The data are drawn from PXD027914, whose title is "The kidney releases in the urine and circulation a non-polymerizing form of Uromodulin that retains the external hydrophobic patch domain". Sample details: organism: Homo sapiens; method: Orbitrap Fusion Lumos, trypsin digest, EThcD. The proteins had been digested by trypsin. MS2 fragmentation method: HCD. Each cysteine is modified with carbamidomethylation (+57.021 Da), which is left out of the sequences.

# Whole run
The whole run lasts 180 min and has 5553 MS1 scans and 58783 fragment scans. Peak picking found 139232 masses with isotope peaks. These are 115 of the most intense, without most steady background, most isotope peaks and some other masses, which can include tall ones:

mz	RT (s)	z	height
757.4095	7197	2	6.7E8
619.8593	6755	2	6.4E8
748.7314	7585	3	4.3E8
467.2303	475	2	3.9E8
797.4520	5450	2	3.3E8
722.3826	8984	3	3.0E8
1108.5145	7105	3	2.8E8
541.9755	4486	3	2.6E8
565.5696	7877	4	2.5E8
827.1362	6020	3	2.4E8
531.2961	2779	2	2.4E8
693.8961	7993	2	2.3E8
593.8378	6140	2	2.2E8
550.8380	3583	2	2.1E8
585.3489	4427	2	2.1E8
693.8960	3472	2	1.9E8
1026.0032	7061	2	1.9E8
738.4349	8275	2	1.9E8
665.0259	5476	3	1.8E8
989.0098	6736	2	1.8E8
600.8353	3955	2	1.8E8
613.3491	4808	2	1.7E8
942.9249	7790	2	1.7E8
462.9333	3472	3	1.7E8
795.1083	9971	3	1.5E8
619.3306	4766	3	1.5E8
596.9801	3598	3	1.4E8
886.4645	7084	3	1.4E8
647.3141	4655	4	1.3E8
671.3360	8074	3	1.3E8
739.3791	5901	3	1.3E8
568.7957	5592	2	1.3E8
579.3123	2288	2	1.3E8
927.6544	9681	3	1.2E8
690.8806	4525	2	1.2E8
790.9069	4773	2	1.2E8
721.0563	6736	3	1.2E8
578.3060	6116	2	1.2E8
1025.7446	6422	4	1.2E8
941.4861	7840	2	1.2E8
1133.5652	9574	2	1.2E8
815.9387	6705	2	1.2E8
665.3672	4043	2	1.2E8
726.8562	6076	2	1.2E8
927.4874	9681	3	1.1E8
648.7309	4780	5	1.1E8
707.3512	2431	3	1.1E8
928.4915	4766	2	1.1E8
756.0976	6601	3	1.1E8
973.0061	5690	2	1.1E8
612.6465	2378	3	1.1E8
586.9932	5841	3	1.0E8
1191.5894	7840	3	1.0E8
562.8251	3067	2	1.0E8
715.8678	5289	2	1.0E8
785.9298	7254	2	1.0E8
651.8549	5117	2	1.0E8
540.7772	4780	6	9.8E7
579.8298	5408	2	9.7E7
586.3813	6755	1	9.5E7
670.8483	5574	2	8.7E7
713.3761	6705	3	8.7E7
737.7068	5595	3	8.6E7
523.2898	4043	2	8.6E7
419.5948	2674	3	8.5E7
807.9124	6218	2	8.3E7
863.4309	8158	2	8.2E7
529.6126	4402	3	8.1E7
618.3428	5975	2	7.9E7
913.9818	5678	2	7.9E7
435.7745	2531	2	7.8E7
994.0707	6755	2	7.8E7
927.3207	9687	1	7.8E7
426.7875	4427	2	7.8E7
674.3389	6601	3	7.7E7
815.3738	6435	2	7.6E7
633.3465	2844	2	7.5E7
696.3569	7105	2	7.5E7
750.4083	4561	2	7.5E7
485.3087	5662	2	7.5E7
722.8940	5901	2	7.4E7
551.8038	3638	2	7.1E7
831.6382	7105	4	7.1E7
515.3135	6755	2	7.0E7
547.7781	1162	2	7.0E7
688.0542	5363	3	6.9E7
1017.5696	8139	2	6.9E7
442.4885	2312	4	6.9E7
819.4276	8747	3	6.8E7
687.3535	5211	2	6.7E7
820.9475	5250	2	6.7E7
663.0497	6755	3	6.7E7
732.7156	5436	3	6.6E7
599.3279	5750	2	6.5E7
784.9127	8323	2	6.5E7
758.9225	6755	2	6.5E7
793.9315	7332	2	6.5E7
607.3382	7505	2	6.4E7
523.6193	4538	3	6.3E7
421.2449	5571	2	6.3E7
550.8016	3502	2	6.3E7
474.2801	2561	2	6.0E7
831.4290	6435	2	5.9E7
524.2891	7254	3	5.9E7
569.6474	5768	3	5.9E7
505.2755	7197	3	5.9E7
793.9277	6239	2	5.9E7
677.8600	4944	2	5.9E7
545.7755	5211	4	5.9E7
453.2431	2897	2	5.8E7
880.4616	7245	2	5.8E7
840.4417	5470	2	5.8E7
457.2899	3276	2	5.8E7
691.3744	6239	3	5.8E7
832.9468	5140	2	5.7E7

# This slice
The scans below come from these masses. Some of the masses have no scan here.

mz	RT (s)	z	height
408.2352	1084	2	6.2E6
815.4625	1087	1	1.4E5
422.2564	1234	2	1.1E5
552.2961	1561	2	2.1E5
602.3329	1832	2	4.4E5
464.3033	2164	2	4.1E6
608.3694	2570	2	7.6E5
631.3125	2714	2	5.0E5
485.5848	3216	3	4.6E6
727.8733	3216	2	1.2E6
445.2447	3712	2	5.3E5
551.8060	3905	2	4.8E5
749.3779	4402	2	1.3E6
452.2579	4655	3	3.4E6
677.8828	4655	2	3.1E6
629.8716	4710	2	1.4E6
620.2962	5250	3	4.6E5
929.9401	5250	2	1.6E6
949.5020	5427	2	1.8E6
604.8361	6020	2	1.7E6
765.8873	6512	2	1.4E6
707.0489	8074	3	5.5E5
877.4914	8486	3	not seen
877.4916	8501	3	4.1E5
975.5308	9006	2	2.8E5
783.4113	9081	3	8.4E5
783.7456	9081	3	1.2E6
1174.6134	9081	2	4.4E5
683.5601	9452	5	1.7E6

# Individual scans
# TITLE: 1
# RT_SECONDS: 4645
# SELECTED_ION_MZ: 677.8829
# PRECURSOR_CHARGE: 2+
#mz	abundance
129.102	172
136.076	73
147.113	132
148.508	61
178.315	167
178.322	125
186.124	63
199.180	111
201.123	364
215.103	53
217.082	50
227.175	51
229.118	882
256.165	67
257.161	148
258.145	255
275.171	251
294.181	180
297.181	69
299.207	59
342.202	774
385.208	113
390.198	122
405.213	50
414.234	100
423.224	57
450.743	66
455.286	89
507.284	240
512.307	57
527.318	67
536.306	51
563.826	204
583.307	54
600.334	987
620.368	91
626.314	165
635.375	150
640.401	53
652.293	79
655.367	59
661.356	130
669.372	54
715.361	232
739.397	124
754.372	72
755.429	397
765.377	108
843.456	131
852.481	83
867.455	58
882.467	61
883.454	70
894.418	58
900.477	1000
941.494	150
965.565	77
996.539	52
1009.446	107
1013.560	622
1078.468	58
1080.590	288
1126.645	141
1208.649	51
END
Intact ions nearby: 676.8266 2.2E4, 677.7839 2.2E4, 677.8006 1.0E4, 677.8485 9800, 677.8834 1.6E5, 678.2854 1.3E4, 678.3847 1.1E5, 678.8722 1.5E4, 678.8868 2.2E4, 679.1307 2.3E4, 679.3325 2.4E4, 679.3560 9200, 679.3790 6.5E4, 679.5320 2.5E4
Top candidate: DLLLGKDPLDQK
Probability: 99%
Peak identities: {"147.113": "y1", "275.171": "y2", "390.198": "y3", "600.334": "y5", "715.361": "y6", "843.456": "y7", "900.477": "y8", "450.743": "y8++", "1013.560": "y9", "507.284": "y9++", "1126.645": "y10", "563.826": "y10++", "620.368": "y11++", "229.118": "b2", "342.202": "b3", "455.286": "b4", "512.307": "b5", "640.401": "b6", "755.429": "b7", "852.481": "b8", "965.565": "b9", "1080.590": "b10", "1208.649": "b11", "129.102": "y1-H2O", "257.161": "y2-H2O", "258.145": "y2-NH3", "583.307": "y5-NH3", "882.467": "y8-H2O", "883.454": "y8-NH3", "996.539": "y9-NH3", "201.123": "a2", "669.372": "precursor-NH3++", "186.124": "internal GK", "199.180": "internal LL-CO", "227.175": "internal LL", "299.207": "internal LGK", "414.234": "internal LGKD"}

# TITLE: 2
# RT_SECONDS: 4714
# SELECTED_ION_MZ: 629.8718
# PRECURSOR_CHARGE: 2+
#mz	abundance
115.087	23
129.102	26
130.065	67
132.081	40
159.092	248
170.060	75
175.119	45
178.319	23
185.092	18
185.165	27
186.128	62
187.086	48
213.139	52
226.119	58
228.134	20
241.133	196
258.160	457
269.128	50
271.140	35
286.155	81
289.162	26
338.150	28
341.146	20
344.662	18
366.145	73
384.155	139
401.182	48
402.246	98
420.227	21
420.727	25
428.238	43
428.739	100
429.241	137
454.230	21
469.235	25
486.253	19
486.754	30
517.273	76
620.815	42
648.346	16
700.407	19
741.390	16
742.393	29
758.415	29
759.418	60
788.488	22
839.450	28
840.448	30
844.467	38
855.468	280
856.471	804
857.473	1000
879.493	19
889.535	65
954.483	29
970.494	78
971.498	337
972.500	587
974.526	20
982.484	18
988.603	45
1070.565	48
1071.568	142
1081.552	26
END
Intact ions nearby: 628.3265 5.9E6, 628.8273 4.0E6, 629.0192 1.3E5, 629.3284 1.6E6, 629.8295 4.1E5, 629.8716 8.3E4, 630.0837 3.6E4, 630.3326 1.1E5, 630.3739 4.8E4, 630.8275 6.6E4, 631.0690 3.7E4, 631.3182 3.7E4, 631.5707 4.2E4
Top candidate: none found

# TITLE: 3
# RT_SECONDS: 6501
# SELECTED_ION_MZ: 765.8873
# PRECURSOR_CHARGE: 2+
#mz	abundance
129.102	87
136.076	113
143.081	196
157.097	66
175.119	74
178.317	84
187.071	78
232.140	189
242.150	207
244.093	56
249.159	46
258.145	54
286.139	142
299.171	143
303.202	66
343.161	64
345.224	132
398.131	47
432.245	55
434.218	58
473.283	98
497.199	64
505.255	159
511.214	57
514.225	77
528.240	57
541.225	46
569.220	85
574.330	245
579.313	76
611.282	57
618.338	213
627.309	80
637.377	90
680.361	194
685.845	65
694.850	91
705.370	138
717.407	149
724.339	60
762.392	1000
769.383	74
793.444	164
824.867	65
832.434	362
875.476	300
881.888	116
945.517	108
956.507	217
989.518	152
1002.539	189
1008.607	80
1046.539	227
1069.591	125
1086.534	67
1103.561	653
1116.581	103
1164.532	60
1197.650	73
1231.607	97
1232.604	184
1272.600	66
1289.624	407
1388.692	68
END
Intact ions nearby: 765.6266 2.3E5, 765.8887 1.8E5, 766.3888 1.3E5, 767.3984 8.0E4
Top candidate: LGEDNGLDVLAQMR
Probability: 90%
Peak identities: {"175.119": "y1", "434.218": "y3", "505.255": "y4", "618.338": "y5", "717.407": "y6", "832.434": "y7", "945.517": "y8", "1002.539": "y9", "1116.581": "y10", "1231.607": "y11", "511.214": "b5-H2O", "569.220": "b6-NH3"}
Probably co-isolated: KEFNKDGMDVGPQSDNVQLYITFEGVK (4+), giving b2 258.145, y3 303.202, y4 432.245, y5 579.313, y6 680.361, y7 793.444, y8 956.507, y9 1069.591, b10 1164.532, y10 1197.650

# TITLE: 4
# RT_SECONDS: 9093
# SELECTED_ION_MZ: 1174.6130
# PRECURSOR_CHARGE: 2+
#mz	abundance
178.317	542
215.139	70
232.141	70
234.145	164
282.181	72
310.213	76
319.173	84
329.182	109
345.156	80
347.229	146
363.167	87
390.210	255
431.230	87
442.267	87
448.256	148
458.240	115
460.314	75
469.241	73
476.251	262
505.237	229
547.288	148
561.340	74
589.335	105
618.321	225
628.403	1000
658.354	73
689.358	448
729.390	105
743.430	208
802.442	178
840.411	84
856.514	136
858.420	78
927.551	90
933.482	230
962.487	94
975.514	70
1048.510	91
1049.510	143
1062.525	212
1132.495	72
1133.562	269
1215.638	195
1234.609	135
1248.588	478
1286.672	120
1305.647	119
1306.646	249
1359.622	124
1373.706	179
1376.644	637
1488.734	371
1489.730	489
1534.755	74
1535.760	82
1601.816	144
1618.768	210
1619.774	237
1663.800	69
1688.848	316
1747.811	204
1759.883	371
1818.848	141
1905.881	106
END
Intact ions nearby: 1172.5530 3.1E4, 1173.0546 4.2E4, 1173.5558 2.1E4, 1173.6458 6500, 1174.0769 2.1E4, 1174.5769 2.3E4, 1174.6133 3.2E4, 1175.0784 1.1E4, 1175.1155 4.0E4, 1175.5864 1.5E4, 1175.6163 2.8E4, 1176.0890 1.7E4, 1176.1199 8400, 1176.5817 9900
Top candidate: IFGSAIASLDSACQALDPALISK
Probability: 99%
Peak identities: {"234.145": "y2", "347.229": "y3", "460.314": "y4", "628.403": "y6", "743.430": "y7", "856.514": "y8", "927.551": "y9", "1215.638": "y11", "1286.672": "y12", "1373.706": "y13", "1488.734": "y14", "1601.816": "y15", "1688.848": "y16", "1759.883": "y17", "476.251": "b5", "589.335": "b6", "975.514": "b10", "458.240": "b5-H2O", "729.390": "b8-H2O", "448.256": "a5", "561.340": "a6", "282.181": "internal PAL", "329.182": "internal GSAI", "363.167": "internal FGSA", "1489.730": "y14 M+1"}

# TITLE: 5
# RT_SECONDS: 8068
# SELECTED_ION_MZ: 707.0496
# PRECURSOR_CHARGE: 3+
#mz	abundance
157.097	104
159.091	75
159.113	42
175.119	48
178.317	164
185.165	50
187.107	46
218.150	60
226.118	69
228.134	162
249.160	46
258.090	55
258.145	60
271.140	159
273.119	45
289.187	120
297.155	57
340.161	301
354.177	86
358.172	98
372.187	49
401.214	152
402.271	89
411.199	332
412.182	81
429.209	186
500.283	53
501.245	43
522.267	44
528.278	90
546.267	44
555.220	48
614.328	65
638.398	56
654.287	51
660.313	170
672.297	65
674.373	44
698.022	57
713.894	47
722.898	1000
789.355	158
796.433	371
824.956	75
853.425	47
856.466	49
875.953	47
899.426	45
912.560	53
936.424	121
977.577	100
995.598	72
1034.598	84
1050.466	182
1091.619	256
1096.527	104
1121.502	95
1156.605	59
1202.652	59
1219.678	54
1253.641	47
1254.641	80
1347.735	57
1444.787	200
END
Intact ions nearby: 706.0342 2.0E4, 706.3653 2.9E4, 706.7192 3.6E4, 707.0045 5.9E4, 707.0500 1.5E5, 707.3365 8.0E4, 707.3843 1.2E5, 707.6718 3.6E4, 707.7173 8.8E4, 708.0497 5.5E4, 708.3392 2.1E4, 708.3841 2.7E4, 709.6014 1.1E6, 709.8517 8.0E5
Top candidate: (carb)-LNSAVFPGAQGGPLEHVIAAK
Probability: 85%
Peak identities: {"218.150": "y2", "289.187": "y3", "402.271": "y4", "638.398": "y6", "977.577": "y9", "1034.598": "y10", "1091.619": "y11", "1219.678": "y12", "1347.735": "y14", "674.373": "y14++", "1444.787": "y15", "722.898": "y15++", "796.433": "y16++", "157.097": "b1", "271.140": "b2", "358.172": "b3", "429.209": "b4", "528.278": "b5", "1202.652": "y12-NH3", "713.894": "y15-H2O++", "340.161": "b3-H2O", "411.199": "b4-H2O", "412.182": "b4-NH3", "401.214": "a4", "500.283": "a5", "226.118": "internal PGA", "258.145": "internal SAV", "273.119": "internal NSA", "354.177": "internal PGAQ", "372.187": "internal NSAV"}

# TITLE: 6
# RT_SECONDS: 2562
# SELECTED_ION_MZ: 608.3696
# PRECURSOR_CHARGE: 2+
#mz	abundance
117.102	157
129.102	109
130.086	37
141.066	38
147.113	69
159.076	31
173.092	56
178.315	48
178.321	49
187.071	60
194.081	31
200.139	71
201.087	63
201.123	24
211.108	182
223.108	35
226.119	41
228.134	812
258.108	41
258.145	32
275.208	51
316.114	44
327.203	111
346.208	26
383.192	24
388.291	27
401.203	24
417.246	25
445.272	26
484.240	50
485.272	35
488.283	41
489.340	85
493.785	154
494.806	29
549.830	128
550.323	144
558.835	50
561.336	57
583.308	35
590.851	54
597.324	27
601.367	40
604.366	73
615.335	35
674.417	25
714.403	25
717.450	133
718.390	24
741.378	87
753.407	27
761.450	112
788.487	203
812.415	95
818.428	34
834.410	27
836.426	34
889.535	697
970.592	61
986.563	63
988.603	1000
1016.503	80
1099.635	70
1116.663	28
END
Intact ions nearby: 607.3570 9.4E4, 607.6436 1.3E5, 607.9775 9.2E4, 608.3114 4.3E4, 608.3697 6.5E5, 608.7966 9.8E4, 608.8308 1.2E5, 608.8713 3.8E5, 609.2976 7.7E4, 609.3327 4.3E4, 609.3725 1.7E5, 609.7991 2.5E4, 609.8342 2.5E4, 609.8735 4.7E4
Top candidate: VQVTALDTLKK
Probability: 75%
Runners-up: VQVTAIDTLKK - 25%
I/L variants: identical fragment masses.
Peak identities (best match): {"147.113": "y1", "275.208": "y2", "388.291": "y3", "489.340": "y4", "604.366": "y5", "717.450": "y6", "788.487": "y7", "889.535": "y8", "445.272": "y8++", "988.603": "y9", "494.806": "y9++", "1116.663": "y10", "558.835": "y10++", "228.134": "b2", "327.203": "b3", "129.102": "y1-H2O", "130.086": "y1-NH3", "970.592": "y9-H2O", "1099.635": "y10-NH3", "549.830": "y10-H2O++", "550.323": "y10-NH3++", "211.108": "b2-NH3", "200.139": "a2", "173.092": "internal TA", "201.123": "internal VT", "401.203": "internal TALD"}

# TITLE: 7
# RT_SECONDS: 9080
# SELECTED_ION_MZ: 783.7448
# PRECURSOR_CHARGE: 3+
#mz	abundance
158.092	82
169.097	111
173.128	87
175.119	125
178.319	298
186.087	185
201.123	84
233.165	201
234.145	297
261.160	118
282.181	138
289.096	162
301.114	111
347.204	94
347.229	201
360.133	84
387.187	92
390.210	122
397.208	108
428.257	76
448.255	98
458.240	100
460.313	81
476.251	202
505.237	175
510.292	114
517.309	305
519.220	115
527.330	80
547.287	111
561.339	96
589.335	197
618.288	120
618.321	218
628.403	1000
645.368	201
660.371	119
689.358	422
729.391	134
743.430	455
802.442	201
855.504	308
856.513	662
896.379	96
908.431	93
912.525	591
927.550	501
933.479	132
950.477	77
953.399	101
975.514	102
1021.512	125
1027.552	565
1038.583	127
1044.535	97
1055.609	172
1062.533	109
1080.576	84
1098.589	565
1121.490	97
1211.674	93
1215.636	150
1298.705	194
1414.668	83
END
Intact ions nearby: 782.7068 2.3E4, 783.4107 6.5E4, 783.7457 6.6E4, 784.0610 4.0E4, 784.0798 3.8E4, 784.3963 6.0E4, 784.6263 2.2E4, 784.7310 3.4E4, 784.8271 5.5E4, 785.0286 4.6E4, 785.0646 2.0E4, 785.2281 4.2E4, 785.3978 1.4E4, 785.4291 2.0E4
Top candidate: IFGSAIASLDSACQALDPALISK picked at isotope +1
Probability: 99%
Peak identities: {"234.145": "y2", "347.229": "y3", "460.313": "y4", "628.403": "y6", "743.430": "y7", "856.513": "y8", "927.550": "y9", "1055.609": "y10", "1215.636": "y11", "1044.535": "y21++", "261.160": "b2", "476.251": "b5", "589.335": "b6", "660.371": "b7", "975.514": "b10", "1038.583": "y10-NH3", "458.240": "b5-H2O", "729.391": "b8-H2O", "233.165": "a2", "448.255": "a5", "561.339": "a6", "169.097": "internal PA", "173.128": "internal SL-CO", "201.123": "internal SL", "282.181": "internal PAL", "289.096": "internal CQ", "360.133": "internal ACQ", "387.187": "internal ASLD", "397.208": "internal ALDP"}

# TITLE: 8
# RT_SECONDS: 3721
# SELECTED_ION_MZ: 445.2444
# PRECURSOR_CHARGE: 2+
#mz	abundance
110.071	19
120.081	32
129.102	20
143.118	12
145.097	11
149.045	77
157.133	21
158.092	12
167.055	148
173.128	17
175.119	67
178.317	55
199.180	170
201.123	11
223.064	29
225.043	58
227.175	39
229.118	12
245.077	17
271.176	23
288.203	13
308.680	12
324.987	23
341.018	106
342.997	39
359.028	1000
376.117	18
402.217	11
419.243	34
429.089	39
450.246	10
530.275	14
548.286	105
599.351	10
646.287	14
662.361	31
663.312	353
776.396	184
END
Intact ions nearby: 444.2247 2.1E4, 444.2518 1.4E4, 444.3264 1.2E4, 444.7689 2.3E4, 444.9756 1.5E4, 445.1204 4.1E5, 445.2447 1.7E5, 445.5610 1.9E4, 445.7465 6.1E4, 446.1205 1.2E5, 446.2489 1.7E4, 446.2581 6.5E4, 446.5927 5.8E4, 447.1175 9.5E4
Top candidate: ILDEMLR
Probability: 98%
Peak identities: {"175.119": "y1", "288.203": "y2", "419.243": "y3", "548.286": "y4", "663.312": "y5", "776.396": "y6", "227.175": "b2", "158.092": "y1-NH3", "271.176": "y2-NH3", "402.217": "y3-NH3", "530.275": "y4-H2O", "646.287": "y5-NH3", "199.180": "a2", "376.117": "internal DEM"}

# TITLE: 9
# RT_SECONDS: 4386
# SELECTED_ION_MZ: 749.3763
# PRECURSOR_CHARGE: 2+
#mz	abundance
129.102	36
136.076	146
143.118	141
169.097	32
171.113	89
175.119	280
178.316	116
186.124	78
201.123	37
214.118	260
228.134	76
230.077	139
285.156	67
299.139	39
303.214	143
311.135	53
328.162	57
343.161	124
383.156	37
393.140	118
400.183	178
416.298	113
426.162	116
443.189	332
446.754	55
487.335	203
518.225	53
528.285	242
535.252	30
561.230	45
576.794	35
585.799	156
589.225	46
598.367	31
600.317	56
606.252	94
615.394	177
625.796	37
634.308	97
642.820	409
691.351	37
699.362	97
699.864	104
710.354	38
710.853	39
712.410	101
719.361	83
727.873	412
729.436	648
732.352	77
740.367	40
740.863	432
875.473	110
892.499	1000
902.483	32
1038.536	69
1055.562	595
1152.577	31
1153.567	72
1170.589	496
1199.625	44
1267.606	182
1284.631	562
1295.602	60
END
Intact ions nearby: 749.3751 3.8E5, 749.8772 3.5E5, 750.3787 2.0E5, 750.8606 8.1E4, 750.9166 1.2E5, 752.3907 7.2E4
Top candidate: (carb)-GINDYYNQALKR
Probability: 70%
Peak identities: {"175.119": "y1", "303.214": "y2", "416.298": "y3", "487.335": "y4", "615.394": "y5", "729.436": "y6", "892.499": "y7", "446.754": "y7++", "1055.562": "y8", "528.285": "y8++", "1170.589": "y9", "585.799": "y9++", "1284.631": "y10", "642.820": "y10++", "699.362": "y11++", "214.118": "b2", "328.162": "b3", "443.189": "b4", "606.252": "b5", "598.367": "y5-NH3", "712.410": "y6-NH3", "875.473": "y7-NH3", "1038.536": "y8-NH3", "1152.577": "y9-H2O", "1153.567": "y9-NH3", "576.794": "y9-H2O++", "1267.606": "y10-NH3", "634.308": "y10-NH3++", "311.135": "b3-NH3", "426.162": "b4-NH3", "589.225": "b5-NH3", "186.124": "a2", "740.367": "precursor-H2O++", "740.863": "precursor-NH3++", "228.134": "internal IN", "230.077": "internal ND", "343.161": "internal IND", "393.140": "internal NDY", "136.076": "Y immonium", "699.864": "y11++ M+1"}

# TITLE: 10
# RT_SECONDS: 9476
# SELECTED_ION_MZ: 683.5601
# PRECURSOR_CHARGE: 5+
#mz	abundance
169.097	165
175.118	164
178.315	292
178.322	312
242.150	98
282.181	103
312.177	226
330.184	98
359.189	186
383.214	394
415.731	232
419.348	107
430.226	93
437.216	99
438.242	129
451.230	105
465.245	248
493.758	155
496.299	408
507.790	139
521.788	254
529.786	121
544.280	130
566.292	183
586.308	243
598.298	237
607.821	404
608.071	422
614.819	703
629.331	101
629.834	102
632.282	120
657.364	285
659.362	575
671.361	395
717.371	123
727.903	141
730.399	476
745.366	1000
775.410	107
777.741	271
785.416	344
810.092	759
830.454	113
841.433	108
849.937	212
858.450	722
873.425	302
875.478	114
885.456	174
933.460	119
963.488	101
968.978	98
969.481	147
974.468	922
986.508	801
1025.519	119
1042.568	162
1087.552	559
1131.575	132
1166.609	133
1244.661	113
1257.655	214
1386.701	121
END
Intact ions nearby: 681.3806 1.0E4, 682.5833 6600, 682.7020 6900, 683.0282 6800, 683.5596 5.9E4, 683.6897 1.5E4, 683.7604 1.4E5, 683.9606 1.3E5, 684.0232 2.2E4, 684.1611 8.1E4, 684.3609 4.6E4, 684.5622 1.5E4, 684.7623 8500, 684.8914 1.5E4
Top candidate: IAEHFFLQPPAILAGHEGLDGLLDEAYLAHR
Probability: 99%
Peak identities: {"175.118": "y1", "312.177": "y2", "383.214": "y3", "496.299": "y4", "659.362": "y5", "330.184": "y5++", "730.399": "y6", "430.226": "y7++", "974.468": "y8", "1087.552": "y9", "544.280": "y9++", "1257.655": "y11", "629.331": "y11++", "933.460": "y17++", "968.978": "y18++", "1025.519": "y19++", "777.741": "y22+++", "810.092": "y23+++", "451.230": "b4", "598.298": "b5", "745.366": "b6", "858.450": "b7", "986.508": "b8", "493.758": "b8++", "841.433": "y7-H2O", "969.481": "b8-NH3", "717.371": "a6", "830.454": "a7", "169.097": "internal PA", "242.150": "internal LQ", "282.181": "internal PAI", "437.216": "internal HEGL", "629.834": "y11++ M+1"}

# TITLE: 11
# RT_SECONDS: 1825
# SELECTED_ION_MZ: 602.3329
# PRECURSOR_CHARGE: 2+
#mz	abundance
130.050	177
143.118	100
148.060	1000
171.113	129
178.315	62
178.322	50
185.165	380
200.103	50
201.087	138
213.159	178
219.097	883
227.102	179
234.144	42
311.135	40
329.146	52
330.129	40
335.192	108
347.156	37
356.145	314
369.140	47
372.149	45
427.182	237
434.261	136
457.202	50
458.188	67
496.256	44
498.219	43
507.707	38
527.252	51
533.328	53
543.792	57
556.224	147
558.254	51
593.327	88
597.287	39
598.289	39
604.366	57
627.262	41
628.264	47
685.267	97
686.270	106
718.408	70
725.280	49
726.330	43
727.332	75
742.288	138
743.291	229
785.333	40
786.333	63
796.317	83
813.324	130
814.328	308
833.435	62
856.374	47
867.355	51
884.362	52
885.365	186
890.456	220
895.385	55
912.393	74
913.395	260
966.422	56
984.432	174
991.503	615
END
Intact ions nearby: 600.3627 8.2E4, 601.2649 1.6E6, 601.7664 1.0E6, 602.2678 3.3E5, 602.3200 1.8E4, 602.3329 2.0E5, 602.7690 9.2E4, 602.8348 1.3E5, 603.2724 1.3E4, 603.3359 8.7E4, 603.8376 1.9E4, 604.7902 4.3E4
Top candidate: VLTGDNAVVTSK
Probability: 99%
Peak identities: {"234.144": "y2", "335.192": "y3", "434.261": "y4", "533.328": "y5", "604.366": "y6", "718.408": "y7", "833.435": "y8", "890.456": "y9", "991.503": "y10", "496.256": "y10++", "213.159": "b2", "543.792": "y11-H2O++", "185.165": "a2", "593.327": "precursor-H2O++"}

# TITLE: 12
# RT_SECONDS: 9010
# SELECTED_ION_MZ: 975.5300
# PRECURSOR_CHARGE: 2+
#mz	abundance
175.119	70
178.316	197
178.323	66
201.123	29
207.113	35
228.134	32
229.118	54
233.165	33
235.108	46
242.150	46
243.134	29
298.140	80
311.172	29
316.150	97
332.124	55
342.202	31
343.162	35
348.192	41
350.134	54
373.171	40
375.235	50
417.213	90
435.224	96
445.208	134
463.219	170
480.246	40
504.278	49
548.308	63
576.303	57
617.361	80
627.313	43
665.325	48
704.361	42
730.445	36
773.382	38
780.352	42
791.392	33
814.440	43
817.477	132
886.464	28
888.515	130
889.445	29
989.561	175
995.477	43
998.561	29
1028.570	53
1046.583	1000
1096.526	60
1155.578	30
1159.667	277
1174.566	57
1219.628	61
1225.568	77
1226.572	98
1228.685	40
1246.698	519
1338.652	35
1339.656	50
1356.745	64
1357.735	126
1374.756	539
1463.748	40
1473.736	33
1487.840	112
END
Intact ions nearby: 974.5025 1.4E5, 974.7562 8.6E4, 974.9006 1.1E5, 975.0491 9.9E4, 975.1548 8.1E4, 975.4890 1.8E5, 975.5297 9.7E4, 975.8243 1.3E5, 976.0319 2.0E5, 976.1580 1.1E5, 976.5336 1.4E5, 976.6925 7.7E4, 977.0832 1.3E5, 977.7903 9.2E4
Top candidate: LDSFIQSIGTASILETVR
Probability: 99%
Peak identities: {"175.119": "y1", "375.235": "y3", "504.278": "y4", "617.361": "y5", "730.445": "y6", "817.477": "y7", "888.515": "y8", "989.561": "y9", "1046.583": "y10", "1159.667": "y11", "1246.698": "y12", "1374.756": "y13", "1487.840": "y14", "229.118": "b2", "316.150": "b3", "463.219": "b4", "576.303": "b5", "704.361": "b6", "791.392": "b7", "1028.570": "y10-H2O", "1228.685": "y12-H2O", "1356.745": "y13-H2O", "1357.735": "y13-NH3", "298.140": "b3-H2O", "445.208": "b4-H2O", "773.382": "b7-H2O", "886.464": "b8-H2O", "201.123": "a2", "435.224": "a4", "548.308": "a5", "207.113": "internal SF-CO", "235.108": "internal SF", "242.150": "internal IQ", "243.134": "internal LE", "332.124": "internal DSF-H2O", "348.192": "internal SFI", "350.134": "internal DSF"}

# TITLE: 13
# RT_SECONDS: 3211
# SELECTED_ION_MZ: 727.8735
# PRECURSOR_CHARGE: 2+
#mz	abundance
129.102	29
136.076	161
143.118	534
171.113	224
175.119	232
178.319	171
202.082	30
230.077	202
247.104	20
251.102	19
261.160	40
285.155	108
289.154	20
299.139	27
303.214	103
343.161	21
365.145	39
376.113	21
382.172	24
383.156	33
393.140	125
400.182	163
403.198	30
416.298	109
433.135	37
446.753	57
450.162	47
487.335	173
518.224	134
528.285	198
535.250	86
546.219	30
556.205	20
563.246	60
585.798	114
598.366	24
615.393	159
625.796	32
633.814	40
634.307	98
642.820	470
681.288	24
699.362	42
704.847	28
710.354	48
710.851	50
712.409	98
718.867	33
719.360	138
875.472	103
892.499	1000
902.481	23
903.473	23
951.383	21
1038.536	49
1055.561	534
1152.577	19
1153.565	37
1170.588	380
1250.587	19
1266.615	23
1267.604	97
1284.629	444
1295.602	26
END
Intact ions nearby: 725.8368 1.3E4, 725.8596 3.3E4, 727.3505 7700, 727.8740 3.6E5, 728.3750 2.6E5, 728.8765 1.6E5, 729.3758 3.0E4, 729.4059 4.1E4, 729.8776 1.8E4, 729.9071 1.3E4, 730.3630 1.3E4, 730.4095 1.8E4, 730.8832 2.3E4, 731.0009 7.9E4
Top candidate: GINDYYNQALKR
Probability: 99%
Peak identities: {"175.119": "y1", "303.214": "y2", "416.298": "y3", "487.335": "y4", "615.393": "y5", "892.499": "y7", "446.753": "y7++", "1055.561": "y8", "528.285": "y8++", "1170.588": "y9", "585.798": "y9++", "1284.629": "y10", "642.820": "y10++", "699.362": "y11++", "171.113": "b2", "285.155": "b3", "400.182": "b4", "563.246": "b5", "598.366": "y5-NH3", "712.409": "y6-NH3", "875.472": "y7-NH3", "1038.536": "y8-NH3", "1152.577": "y9-H2O", "1153.565": "y9-NH3", "1266.615": "y10-H2O", "1267.604": "y10-NH3", "633.814": "y10-H2O++", "634.307": "y10-NH3++", "382.172": "b4-H2O", "383.156": "b4-NH3", "546.219": "b5-NH3", "951.383": "b8-NH3", "143.118": "a2", "535.250": "a5", "718.867": "precursor-H2O++", "719.360": "precursor-NH3++", "202.082": "internal ND-CO", "230.077": "internal ND", "343.161": "internal IND", "393.140": "internal NDY", "556.205": "internal NDYY", "136.076": "Y immonium"}

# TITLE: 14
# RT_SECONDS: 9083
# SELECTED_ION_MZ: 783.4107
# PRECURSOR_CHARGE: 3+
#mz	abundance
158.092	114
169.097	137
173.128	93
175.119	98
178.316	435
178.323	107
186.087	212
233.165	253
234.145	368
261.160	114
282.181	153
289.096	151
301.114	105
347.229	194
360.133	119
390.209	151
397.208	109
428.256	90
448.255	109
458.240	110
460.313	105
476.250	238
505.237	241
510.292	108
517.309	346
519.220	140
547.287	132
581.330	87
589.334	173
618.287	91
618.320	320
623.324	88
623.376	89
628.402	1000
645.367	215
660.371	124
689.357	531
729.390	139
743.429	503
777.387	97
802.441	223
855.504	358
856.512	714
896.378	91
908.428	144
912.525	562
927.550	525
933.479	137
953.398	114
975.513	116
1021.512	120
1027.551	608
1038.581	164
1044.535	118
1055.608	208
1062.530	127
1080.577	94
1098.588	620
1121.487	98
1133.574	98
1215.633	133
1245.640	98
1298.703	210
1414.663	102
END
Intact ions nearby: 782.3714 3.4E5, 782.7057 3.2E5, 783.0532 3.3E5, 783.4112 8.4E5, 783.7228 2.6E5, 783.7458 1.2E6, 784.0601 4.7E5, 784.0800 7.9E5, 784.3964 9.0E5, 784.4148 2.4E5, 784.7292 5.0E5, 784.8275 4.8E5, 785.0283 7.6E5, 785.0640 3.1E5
Same neutral mass as scan 4, at another charge and at about the same time. Shared peaks include scan 4's y2, y3, y4, y6, y7, y8, y9 and y11.
Top candidate: IFGSAIASLDSACQALDPALISK
Probability: 99%
Peak identities: {"234.145": "y2", "347.229": "y3", "460.313": "y4", "628.402": "y6", "743.429": "y7", "856.512": "y8", "927.550": "y9", "1055.608": "y10", "1215.633": "y11", "1044.535": "y21++", "261.160": "b2", "476.250": "b5", "589.334": "b6", "660.371": "b7", "975.513": "b10", "1133.574": "b12", "1038.581": "y10-NH3", "458.240": "b5-H2O", "729.390": "b8-H2O", "233.165": "a2", "448.255": "a5", "169.097": "internal PA", "282.181": "internal PAL", "289.096": "internal CQ", "360.133": "internal ACQ", "397.208": "internal ALDP"}
Probably co-isolated: NADFAVDYGVSLADGPLQGLTAR (3+), giving y1 175.119, b2 186.087, b3 301.114, y5 517.309, b5 519.220, b6 618.287, y6 645.367, y8 855.504, b8 896.378, y9 912.525, b9 953.398, y10 1027.551, y11 1098.588, y13 1298.703

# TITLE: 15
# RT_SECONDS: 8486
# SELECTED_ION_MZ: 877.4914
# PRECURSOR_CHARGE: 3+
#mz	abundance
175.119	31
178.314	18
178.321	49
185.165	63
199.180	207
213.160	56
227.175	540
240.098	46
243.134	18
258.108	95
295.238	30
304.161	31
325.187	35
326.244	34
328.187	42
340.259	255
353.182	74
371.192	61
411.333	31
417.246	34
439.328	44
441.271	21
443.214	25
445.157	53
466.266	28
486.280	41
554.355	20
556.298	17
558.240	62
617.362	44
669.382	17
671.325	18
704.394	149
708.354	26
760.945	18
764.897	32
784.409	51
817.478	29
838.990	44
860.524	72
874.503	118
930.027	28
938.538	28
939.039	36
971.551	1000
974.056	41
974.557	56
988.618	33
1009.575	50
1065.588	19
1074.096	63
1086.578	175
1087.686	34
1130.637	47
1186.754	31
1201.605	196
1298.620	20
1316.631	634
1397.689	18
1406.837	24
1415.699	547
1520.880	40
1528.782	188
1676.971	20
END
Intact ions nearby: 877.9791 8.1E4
Top candidate: EQIIEAAQAGVNGYVVKPFTALALK
Probability: 75%
Runners-up: EQIIEAAQAGVNGYVVKPFTAIALK - 25%
I/L variants: identical fragment masses.
Peak identities (best match): {"860.524": "y8", "988.618": "y9", "1087.686": "y10", "1186.754": "y11", "1406.837": "y13", "1520.880": "y14", "760.945": "y14++", "1676.971": "y16", "838.990": "y16++", "874.503": "y17++", "938.538": "y18++", "974.056": "y19++", "1009.575": "y20++", "1074.096": "y21++", "1130.637": "y22++", "258.108": "b2", "371.192": "b3", "930.027": "y18-NH3++", "1065.588": "y21-NH3++", "240.098": "b2-H2O", "353.182": "b3-H2O", "466.266": "b4-H2O", "939.039": "y18++ M+1", "974.557": "y19++ M+1"}
Probably co-isolated: ILIVDDDPGLSSLLER (2+), giving y1 175.119, b2 227.175, y2 304.161, b3 340.259, y3 417.246, b4 439.328, b5 554.355, y5 617.362, b6 669.382, y6 704.394, b7 784.409, y7 817.478, y9 971.551, y10 1086.578, y11 1201.605, y12 1316.631, y13 1415.699, y14 1528.782

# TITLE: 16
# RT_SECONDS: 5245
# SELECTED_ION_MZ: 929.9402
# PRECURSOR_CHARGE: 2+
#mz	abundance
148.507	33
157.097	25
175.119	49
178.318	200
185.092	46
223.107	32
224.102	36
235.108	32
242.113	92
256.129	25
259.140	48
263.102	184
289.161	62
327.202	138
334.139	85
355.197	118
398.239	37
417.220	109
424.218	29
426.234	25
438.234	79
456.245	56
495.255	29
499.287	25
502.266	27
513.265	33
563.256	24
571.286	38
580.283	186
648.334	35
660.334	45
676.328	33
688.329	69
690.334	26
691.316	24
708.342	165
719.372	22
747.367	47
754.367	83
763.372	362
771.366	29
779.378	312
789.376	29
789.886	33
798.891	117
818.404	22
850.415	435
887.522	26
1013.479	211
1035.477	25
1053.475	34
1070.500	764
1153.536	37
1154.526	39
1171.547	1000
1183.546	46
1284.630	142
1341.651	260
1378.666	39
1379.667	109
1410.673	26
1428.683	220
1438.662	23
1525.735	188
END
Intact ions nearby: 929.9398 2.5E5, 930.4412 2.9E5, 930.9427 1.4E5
Top candidate: FDAPSGLTGYAAQYQNR
Probability: 99%
Peak identities: {"175.119": "y1", "289.161": "y2", "417.220": "y3", "580.283": "y4", "708.342": "y5", "779.378": "y6", "850.415": "y7", "1013.479": "y8", "1070.500": "y9", "1171.547": "y10", "1284.630": "y11", "1341.651": "y12", "1428.683": "y13", "1525.735": "y14", "763.372": "y14++", "798.891": "y15++", "263.102": "b2", "334.139": "b3", "688.329": "b7", "789.376": "b8", "563.256": "y4-NH3", "691.316": "y5-NH3", "1053.475": "y9-NH3", "1153.536": "y10-H2O", "1154.526": "y10-NH3", "1410.673": "y13-H2O", "754.367": "y14-H2O++", "789.886": "y15-H2O++", "771.366": "b8-H2O", "235.108": "a2", "660.334": "a7", "157.097": "internal PS-CO", "185.092": "internal PS", "224.102": "internal PSG-H2O", "242.113": "internal PSG", "256.129": "internal APS", "355.197": "internal PSGL", "456.245": "internal PSGLT", "513.265": "internal PSGLTG"}

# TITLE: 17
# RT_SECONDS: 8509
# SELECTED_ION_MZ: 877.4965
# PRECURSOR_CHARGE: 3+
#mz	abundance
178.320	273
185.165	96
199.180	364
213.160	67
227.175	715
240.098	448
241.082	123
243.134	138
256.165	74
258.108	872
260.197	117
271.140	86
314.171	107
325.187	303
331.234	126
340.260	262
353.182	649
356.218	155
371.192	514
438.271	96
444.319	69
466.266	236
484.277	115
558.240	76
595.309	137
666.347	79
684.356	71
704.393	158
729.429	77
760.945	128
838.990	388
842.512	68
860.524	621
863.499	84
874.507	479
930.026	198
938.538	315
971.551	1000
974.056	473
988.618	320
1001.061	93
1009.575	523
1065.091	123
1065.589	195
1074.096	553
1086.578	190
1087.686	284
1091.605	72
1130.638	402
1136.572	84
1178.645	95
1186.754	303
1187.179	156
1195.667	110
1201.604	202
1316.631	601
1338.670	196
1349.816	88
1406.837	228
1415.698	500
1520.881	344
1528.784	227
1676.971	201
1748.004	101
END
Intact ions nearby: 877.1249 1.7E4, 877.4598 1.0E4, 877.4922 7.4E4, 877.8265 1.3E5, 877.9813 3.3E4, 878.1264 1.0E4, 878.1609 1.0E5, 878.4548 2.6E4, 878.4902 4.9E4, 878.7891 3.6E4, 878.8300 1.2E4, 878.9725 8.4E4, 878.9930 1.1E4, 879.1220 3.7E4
Top candidate: EQIIEAAQAGVNGYVVKPFTALALK
Probability: 45%
Runners-up: EQIIEAAQAGVNGYVVKPFTAIALK - 45%
I/L variants: identical fragment masses.
Peak identities (best match): {"260.197": "y2", "331.234": "y3", "444.319": "y4", "860.524": "y8", "988.618": "y9", "1087.686": "y10", "1186.754": "y11", "1349.816": "y12", "1406.837": "y13", "1520.881": "y14", "760.945": "y14++", "1676.971": "y16", "838.990": "y16++", "1748.004": "y17", "874.507": "y17++", "938.538": "y18++", "974.056": "y19++", "1009.575": "y20++", "1074.096": "y21++", "1130.638": "y22++", "1187.179": "y23++", "258.108": "b2", "371.192": "b3", "484.277": "b4", "684.356": "b6", "842.512": "y8-H2O", "930.026": "y18-NH3++", "1001.061": "y20-NH3++", "1065.091": "y21-H2O++", "1065.589": "y21-NH3++", "240.098": "b2-H2O", "241.082": "b2-NH3", "353.182": "b3-H2O", "466.266": "b4-H2O", "595.309": "b5-H2O", "666.347": "b6-H2O", "199.180": "internal II-CO", "227.175": "internal II", "243.134": "internal IE", "256.165": "internal ALA", "271.140": "internal AAQ", "314.171": "internal IEA", "356.218": "internal IIE"}

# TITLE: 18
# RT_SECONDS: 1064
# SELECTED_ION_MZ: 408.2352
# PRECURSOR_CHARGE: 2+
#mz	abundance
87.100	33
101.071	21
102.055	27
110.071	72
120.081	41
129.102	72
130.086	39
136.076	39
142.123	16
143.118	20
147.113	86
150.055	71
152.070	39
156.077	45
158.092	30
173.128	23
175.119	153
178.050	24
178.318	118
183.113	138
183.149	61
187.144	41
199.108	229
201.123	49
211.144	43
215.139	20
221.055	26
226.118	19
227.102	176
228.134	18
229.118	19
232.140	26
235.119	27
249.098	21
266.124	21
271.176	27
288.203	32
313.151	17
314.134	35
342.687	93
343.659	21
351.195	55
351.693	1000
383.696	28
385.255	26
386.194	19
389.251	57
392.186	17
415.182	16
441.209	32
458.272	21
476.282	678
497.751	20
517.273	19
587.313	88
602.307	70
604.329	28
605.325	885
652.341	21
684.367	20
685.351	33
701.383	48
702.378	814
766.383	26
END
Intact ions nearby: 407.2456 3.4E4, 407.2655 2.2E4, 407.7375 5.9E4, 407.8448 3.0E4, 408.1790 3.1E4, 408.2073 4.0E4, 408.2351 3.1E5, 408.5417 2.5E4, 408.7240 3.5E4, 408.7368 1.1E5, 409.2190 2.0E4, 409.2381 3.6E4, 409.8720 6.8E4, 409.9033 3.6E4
Top candidate: IPESTLR
Probability: 95%
Peak identities: {"175.119": "y1", "288.203": "y2", "389.251": "y3", "476.282": "y4", "605.325": "y5", "702.378": "y6", "351.693": "y6++", "211.144": "b2", "158.092": "y1-NH3", "271.176": "y2-NH3", "458.272": "y4-H2O", "587.313": "y5-H2O", "684.367": "y6-H2O", "685.351": "y6-NH3", "342.687": "y6-H2O++", "183.149": "a2", "187.144": "internal TL-CO", "199.108": "internal PE-CO", "215.139": "internal TL", "227.102": "internal PE", "314.134": "internal PES", "415.182": "internal PEST", "102.055": "E immonium"}

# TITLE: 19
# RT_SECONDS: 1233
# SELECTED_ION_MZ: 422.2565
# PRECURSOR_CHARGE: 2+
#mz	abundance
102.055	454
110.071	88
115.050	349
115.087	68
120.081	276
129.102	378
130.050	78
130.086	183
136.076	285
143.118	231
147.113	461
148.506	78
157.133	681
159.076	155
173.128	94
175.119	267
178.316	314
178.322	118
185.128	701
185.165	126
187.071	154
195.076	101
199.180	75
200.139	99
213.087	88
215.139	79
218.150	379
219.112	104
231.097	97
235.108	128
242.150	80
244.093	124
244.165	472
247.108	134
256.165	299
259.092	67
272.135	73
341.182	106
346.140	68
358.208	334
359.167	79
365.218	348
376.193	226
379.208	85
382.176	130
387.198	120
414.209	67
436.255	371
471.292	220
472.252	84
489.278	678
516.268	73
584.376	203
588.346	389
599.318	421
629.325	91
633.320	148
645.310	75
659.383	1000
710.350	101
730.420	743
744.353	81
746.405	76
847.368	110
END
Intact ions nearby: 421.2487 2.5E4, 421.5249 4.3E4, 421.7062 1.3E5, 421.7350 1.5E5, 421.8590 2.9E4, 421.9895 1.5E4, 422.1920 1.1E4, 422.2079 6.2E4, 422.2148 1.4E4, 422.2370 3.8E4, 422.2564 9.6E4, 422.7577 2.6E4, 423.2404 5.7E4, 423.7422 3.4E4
Top candidate: IAAVISNR
Probability: 99%
Peak identities: {"175.119": "y1", "376.193": "y3", "489.278": "y4", "588.346": "y5", "659.383": "y6", "730.420": "y7", "185.128": "b2", "256.165": "b3", "272.135": "y2-NH3", "359.167": "y3-NH3", "472.252": "y4-NH3", "157.133": "a2", "242.150": "internal AAV"}
Probably co-isolated: GGEYAFAK (2+), giving b2 115.050, y1 147.113, y2 218.150, b3 244.093, y3 365.218, y4 436.255, y5 599.318

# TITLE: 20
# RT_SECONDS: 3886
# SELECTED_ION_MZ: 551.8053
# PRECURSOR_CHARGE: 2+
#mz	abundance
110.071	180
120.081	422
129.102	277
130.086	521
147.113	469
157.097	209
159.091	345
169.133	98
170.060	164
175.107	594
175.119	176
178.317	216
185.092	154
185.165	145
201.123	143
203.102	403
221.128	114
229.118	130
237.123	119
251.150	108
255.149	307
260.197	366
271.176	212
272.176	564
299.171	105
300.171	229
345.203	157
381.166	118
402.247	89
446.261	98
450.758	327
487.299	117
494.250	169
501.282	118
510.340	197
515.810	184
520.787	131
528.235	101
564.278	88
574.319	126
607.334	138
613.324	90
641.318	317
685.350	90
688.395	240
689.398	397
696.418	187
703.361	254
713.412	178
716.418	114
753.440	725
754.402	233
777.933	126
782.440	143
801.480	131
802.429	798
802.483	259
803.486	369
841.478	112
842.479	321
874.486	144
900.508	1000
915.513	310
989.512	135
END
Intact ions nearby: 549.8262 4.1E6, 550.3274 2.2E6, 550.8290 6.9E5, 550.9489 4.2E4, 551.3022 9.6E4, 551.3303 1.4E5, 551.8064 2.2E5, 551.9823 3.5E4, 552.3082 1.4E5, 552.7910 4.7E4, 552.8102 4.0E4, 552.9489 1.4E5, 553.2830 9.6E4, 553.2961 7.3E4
Top candidate: TTFGWHLIK
Probability: 99%
Peak identities: {"147.113": "y1", "260.197": "y2", "510.340": "y4", "696.418": "y5", "753.440": "y6", "900.508": "y7", "450.758": "y7++", "501.282": "y8++", "203.102": "b2", "129.102": "y1-H2O", "130.086": "y1-NH3", "185.092": "b2-H2O", "175.107": "a2", "381.166": "internal GWH", "494.250": "internal GWHL", "528.235": "internal FGWH", "110.071": "H immonium", "120.081": "F immonium", "159.091": "W immonium"}

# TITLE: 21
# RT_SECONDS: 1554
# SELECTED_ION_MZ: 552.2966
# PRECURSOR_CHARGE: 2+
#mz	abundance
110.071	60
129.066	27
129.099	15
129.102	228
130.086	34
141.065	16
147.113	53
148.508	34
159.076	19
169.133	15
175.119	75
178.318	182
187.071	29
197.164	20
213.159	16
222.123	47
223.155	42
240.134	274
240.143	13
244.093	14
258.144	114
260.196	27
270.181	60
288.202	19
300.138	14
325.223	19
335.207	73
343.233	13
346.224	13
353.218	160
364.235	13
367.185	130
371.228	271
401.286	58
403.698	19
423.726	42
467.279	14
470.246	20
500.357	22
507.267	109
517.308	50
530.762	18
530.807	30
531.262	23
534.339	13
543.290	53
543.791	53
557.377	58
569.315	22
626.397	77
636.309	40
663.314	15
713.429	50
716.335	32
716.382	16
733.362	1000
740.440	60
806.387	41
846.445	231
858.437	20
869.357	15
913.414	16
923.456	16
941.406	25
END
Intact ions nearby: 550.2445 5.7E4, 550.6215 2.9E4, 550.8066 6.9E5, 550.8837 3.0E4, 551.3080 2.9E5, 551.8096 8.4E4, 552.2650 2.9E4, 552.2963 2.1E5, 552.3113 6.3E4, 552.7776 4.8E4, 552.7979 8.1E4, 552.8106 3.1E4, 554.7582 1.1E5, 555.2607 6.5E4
Top candidate: EKLPEGFQR
Probability: 85%
Peak identities: {"175.119": "y1", "507.267": "y4", "636.309": "y5", "733.362": "y6", "367.185": "y6++", "846.445": "y7", "423.726": "y7++", "258.144": "b2", "371.228": "b3", "716.335": "y6-NH3", "240.134": "b2-H2O", "353.218": "b3-H2O", "343.233": "a3", "543.290": "precursor-H2O++", "159.076": "internal EG-CO", "187.071": "internal EG", "543.791": "precursor-H2O++ M+1"}

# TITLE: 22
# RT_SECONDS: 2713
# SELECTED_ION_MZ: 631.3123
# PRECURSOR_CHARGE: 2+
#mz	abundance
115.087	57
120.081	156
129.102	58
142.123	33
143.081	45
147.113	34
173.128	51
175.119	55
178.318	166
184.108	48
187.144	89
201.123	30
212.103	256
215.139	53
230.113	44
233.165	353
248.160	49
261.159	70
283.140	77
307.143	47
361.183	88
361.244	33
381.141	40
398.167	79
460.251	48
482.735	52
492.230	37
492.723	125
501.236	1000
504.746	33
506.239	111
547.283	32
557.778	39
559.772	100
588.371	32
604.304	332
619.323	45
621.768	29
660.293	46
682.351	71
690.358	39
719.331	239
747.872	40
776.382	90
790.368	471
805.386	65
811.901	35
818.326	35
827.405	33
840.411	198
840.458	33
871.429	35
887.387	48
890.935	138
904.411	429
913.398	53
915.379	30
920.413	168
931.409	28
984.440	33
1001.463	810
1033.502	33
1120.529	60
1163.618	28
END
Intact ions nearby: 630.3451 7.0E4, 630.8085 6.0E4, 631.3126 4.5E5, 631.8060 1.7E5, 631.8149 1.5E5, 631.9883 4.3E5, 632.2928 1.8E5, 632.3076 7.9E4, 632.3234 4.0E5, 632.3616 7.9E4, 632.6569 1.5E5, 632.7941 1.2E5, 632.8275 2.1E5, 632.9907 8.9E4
Top candidate: FLPNADGSVGER
Probability: 99%
Peak identities: {"175.119": "y1", "361.183": "y3", "460.251": "y4", "547.283": "y5", "604.304": "y6", "719.331": "y7", "790.368": "y8", "904.411": "y9", "1001.463": "y10", "501.236": "y10++", "557.778": "y11++", "261.159": "b2", "887.387": "y9-NH3", "984.440": "y10-NH3", "492.230": "y10-H2O++", "492.723": "y10-NH3++", "233.165": "a2", "184.108": "internal PN-CO", "212.103": "internal PN", "283.140": "internal PNA", "398.167": "internal PNAD", "120.081": "F immonium"}

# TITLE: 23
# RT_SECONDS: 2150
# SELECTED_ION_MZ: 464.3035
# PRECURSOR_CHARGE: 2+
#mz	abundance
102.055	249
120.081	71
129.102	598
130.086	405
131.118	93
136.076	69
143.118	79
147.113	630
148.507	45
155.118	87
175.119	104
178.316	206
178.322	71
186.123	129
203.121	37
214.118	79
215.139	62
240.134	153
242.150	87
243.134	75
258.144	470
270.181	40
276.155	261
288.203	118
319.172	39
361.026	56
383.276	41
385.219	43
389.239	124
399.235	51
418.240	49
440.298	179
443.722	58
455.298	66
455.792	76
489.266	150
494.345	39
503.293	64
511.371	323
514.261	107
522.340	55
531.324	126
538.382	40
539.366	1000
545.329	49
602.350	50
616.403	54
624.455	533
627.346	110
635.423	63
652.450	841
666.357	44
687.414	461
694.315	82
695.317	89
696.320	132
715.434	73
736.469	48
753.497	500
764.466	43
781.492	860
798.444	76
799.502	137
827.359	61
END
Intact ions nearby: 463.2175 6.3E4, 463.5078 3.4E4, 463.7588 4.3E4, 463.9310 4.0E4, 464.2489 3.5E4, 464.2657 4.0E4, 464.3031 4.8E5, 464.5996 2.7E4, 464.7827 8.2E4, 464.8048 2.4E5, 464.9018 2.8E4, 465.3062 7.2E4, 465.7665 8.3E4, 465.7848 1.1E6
Top candidate: RLLGVLEK
Probability: 99%
Peak identities: {"147.113": "y1", "276.155": "y2", "389.239": "y3", "545.329": "y5", "383.276": "b3", "440.298": "b4", "539.366": "b5", "652.450": "b6", "781.492": "b7", "129.102": "y1-H2O", "130.086": "y1-NH3", "258.144": "y2-H2O", "522.340": "b5-NH3", "635.423": "b6-NH3", "764.466": "b7-NH3", "511.371": "a5", "624.455": "a6", "753.497": "a7", "455.298": "precursor-H2O++", "455.792": "precursor-NH3++", "215.139": "internal LE-CO", "243.134": "internal LE", "270.181": "internal LGV", "102.055": "E immonium"}

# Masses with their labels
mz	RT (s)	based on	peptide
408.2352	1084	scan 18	IPESTLR
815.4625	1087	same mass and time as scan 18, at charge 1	IPESTLR
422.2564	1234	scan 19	IAAVISNR
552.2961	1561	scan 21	EKLPEGFQR
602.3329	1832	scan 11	VLTGDNAVVTSK
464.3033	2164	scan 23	RLLGVLEK
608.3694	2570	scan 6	VQVTALDTLKK (I or L uncertain)
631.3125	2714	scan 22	FLPNADGSVGER
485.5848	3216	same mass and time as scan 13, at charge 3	GINDYYNQALKR
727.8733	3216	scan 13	GINDYYNQALKR
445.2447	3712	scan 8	ILDEMLR
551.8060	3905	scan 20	TTFGWHLIK
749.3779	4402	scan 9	(carb)-GINDYYNQALKR (uncertain)
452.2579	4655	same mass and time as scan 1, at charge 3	DLLLGKDPLDQK
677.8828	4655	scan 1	DLLLGKDPLDQK
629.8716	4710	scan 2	unknown
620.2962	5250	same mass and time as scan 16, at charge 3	FDAPSGLTGYAAQYQNR
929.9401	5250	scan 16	FDAPSGLTGYAAQYQNR
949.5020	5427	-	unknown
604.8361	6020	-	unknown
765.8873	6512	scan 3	LGEDNGLDVLAQMR
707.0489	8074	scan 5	(carb)-LNSAVFPGAQGGPLEHVIAAK
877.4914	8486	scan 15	EQIIEAAQAGVNGYVVKPFTALALK (I or L uncertain)
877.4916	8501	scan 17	EQIIEAAQAGVNGYVVKPFTALALK (I or L uncertain)
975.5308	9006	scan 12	LDSFIQSIGTASILETVR
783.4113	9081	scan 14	IFGSAIASLDSACQALDPALISK
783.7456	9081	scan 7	IFGSAIASLDSACQALDPALISK picked at isotope +1
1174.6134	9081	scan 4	IFGSAIASLDSACQALDPALISK
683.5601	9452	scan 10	IAEHFFLQPPAILAGHEGLDGLLDEAYLAHR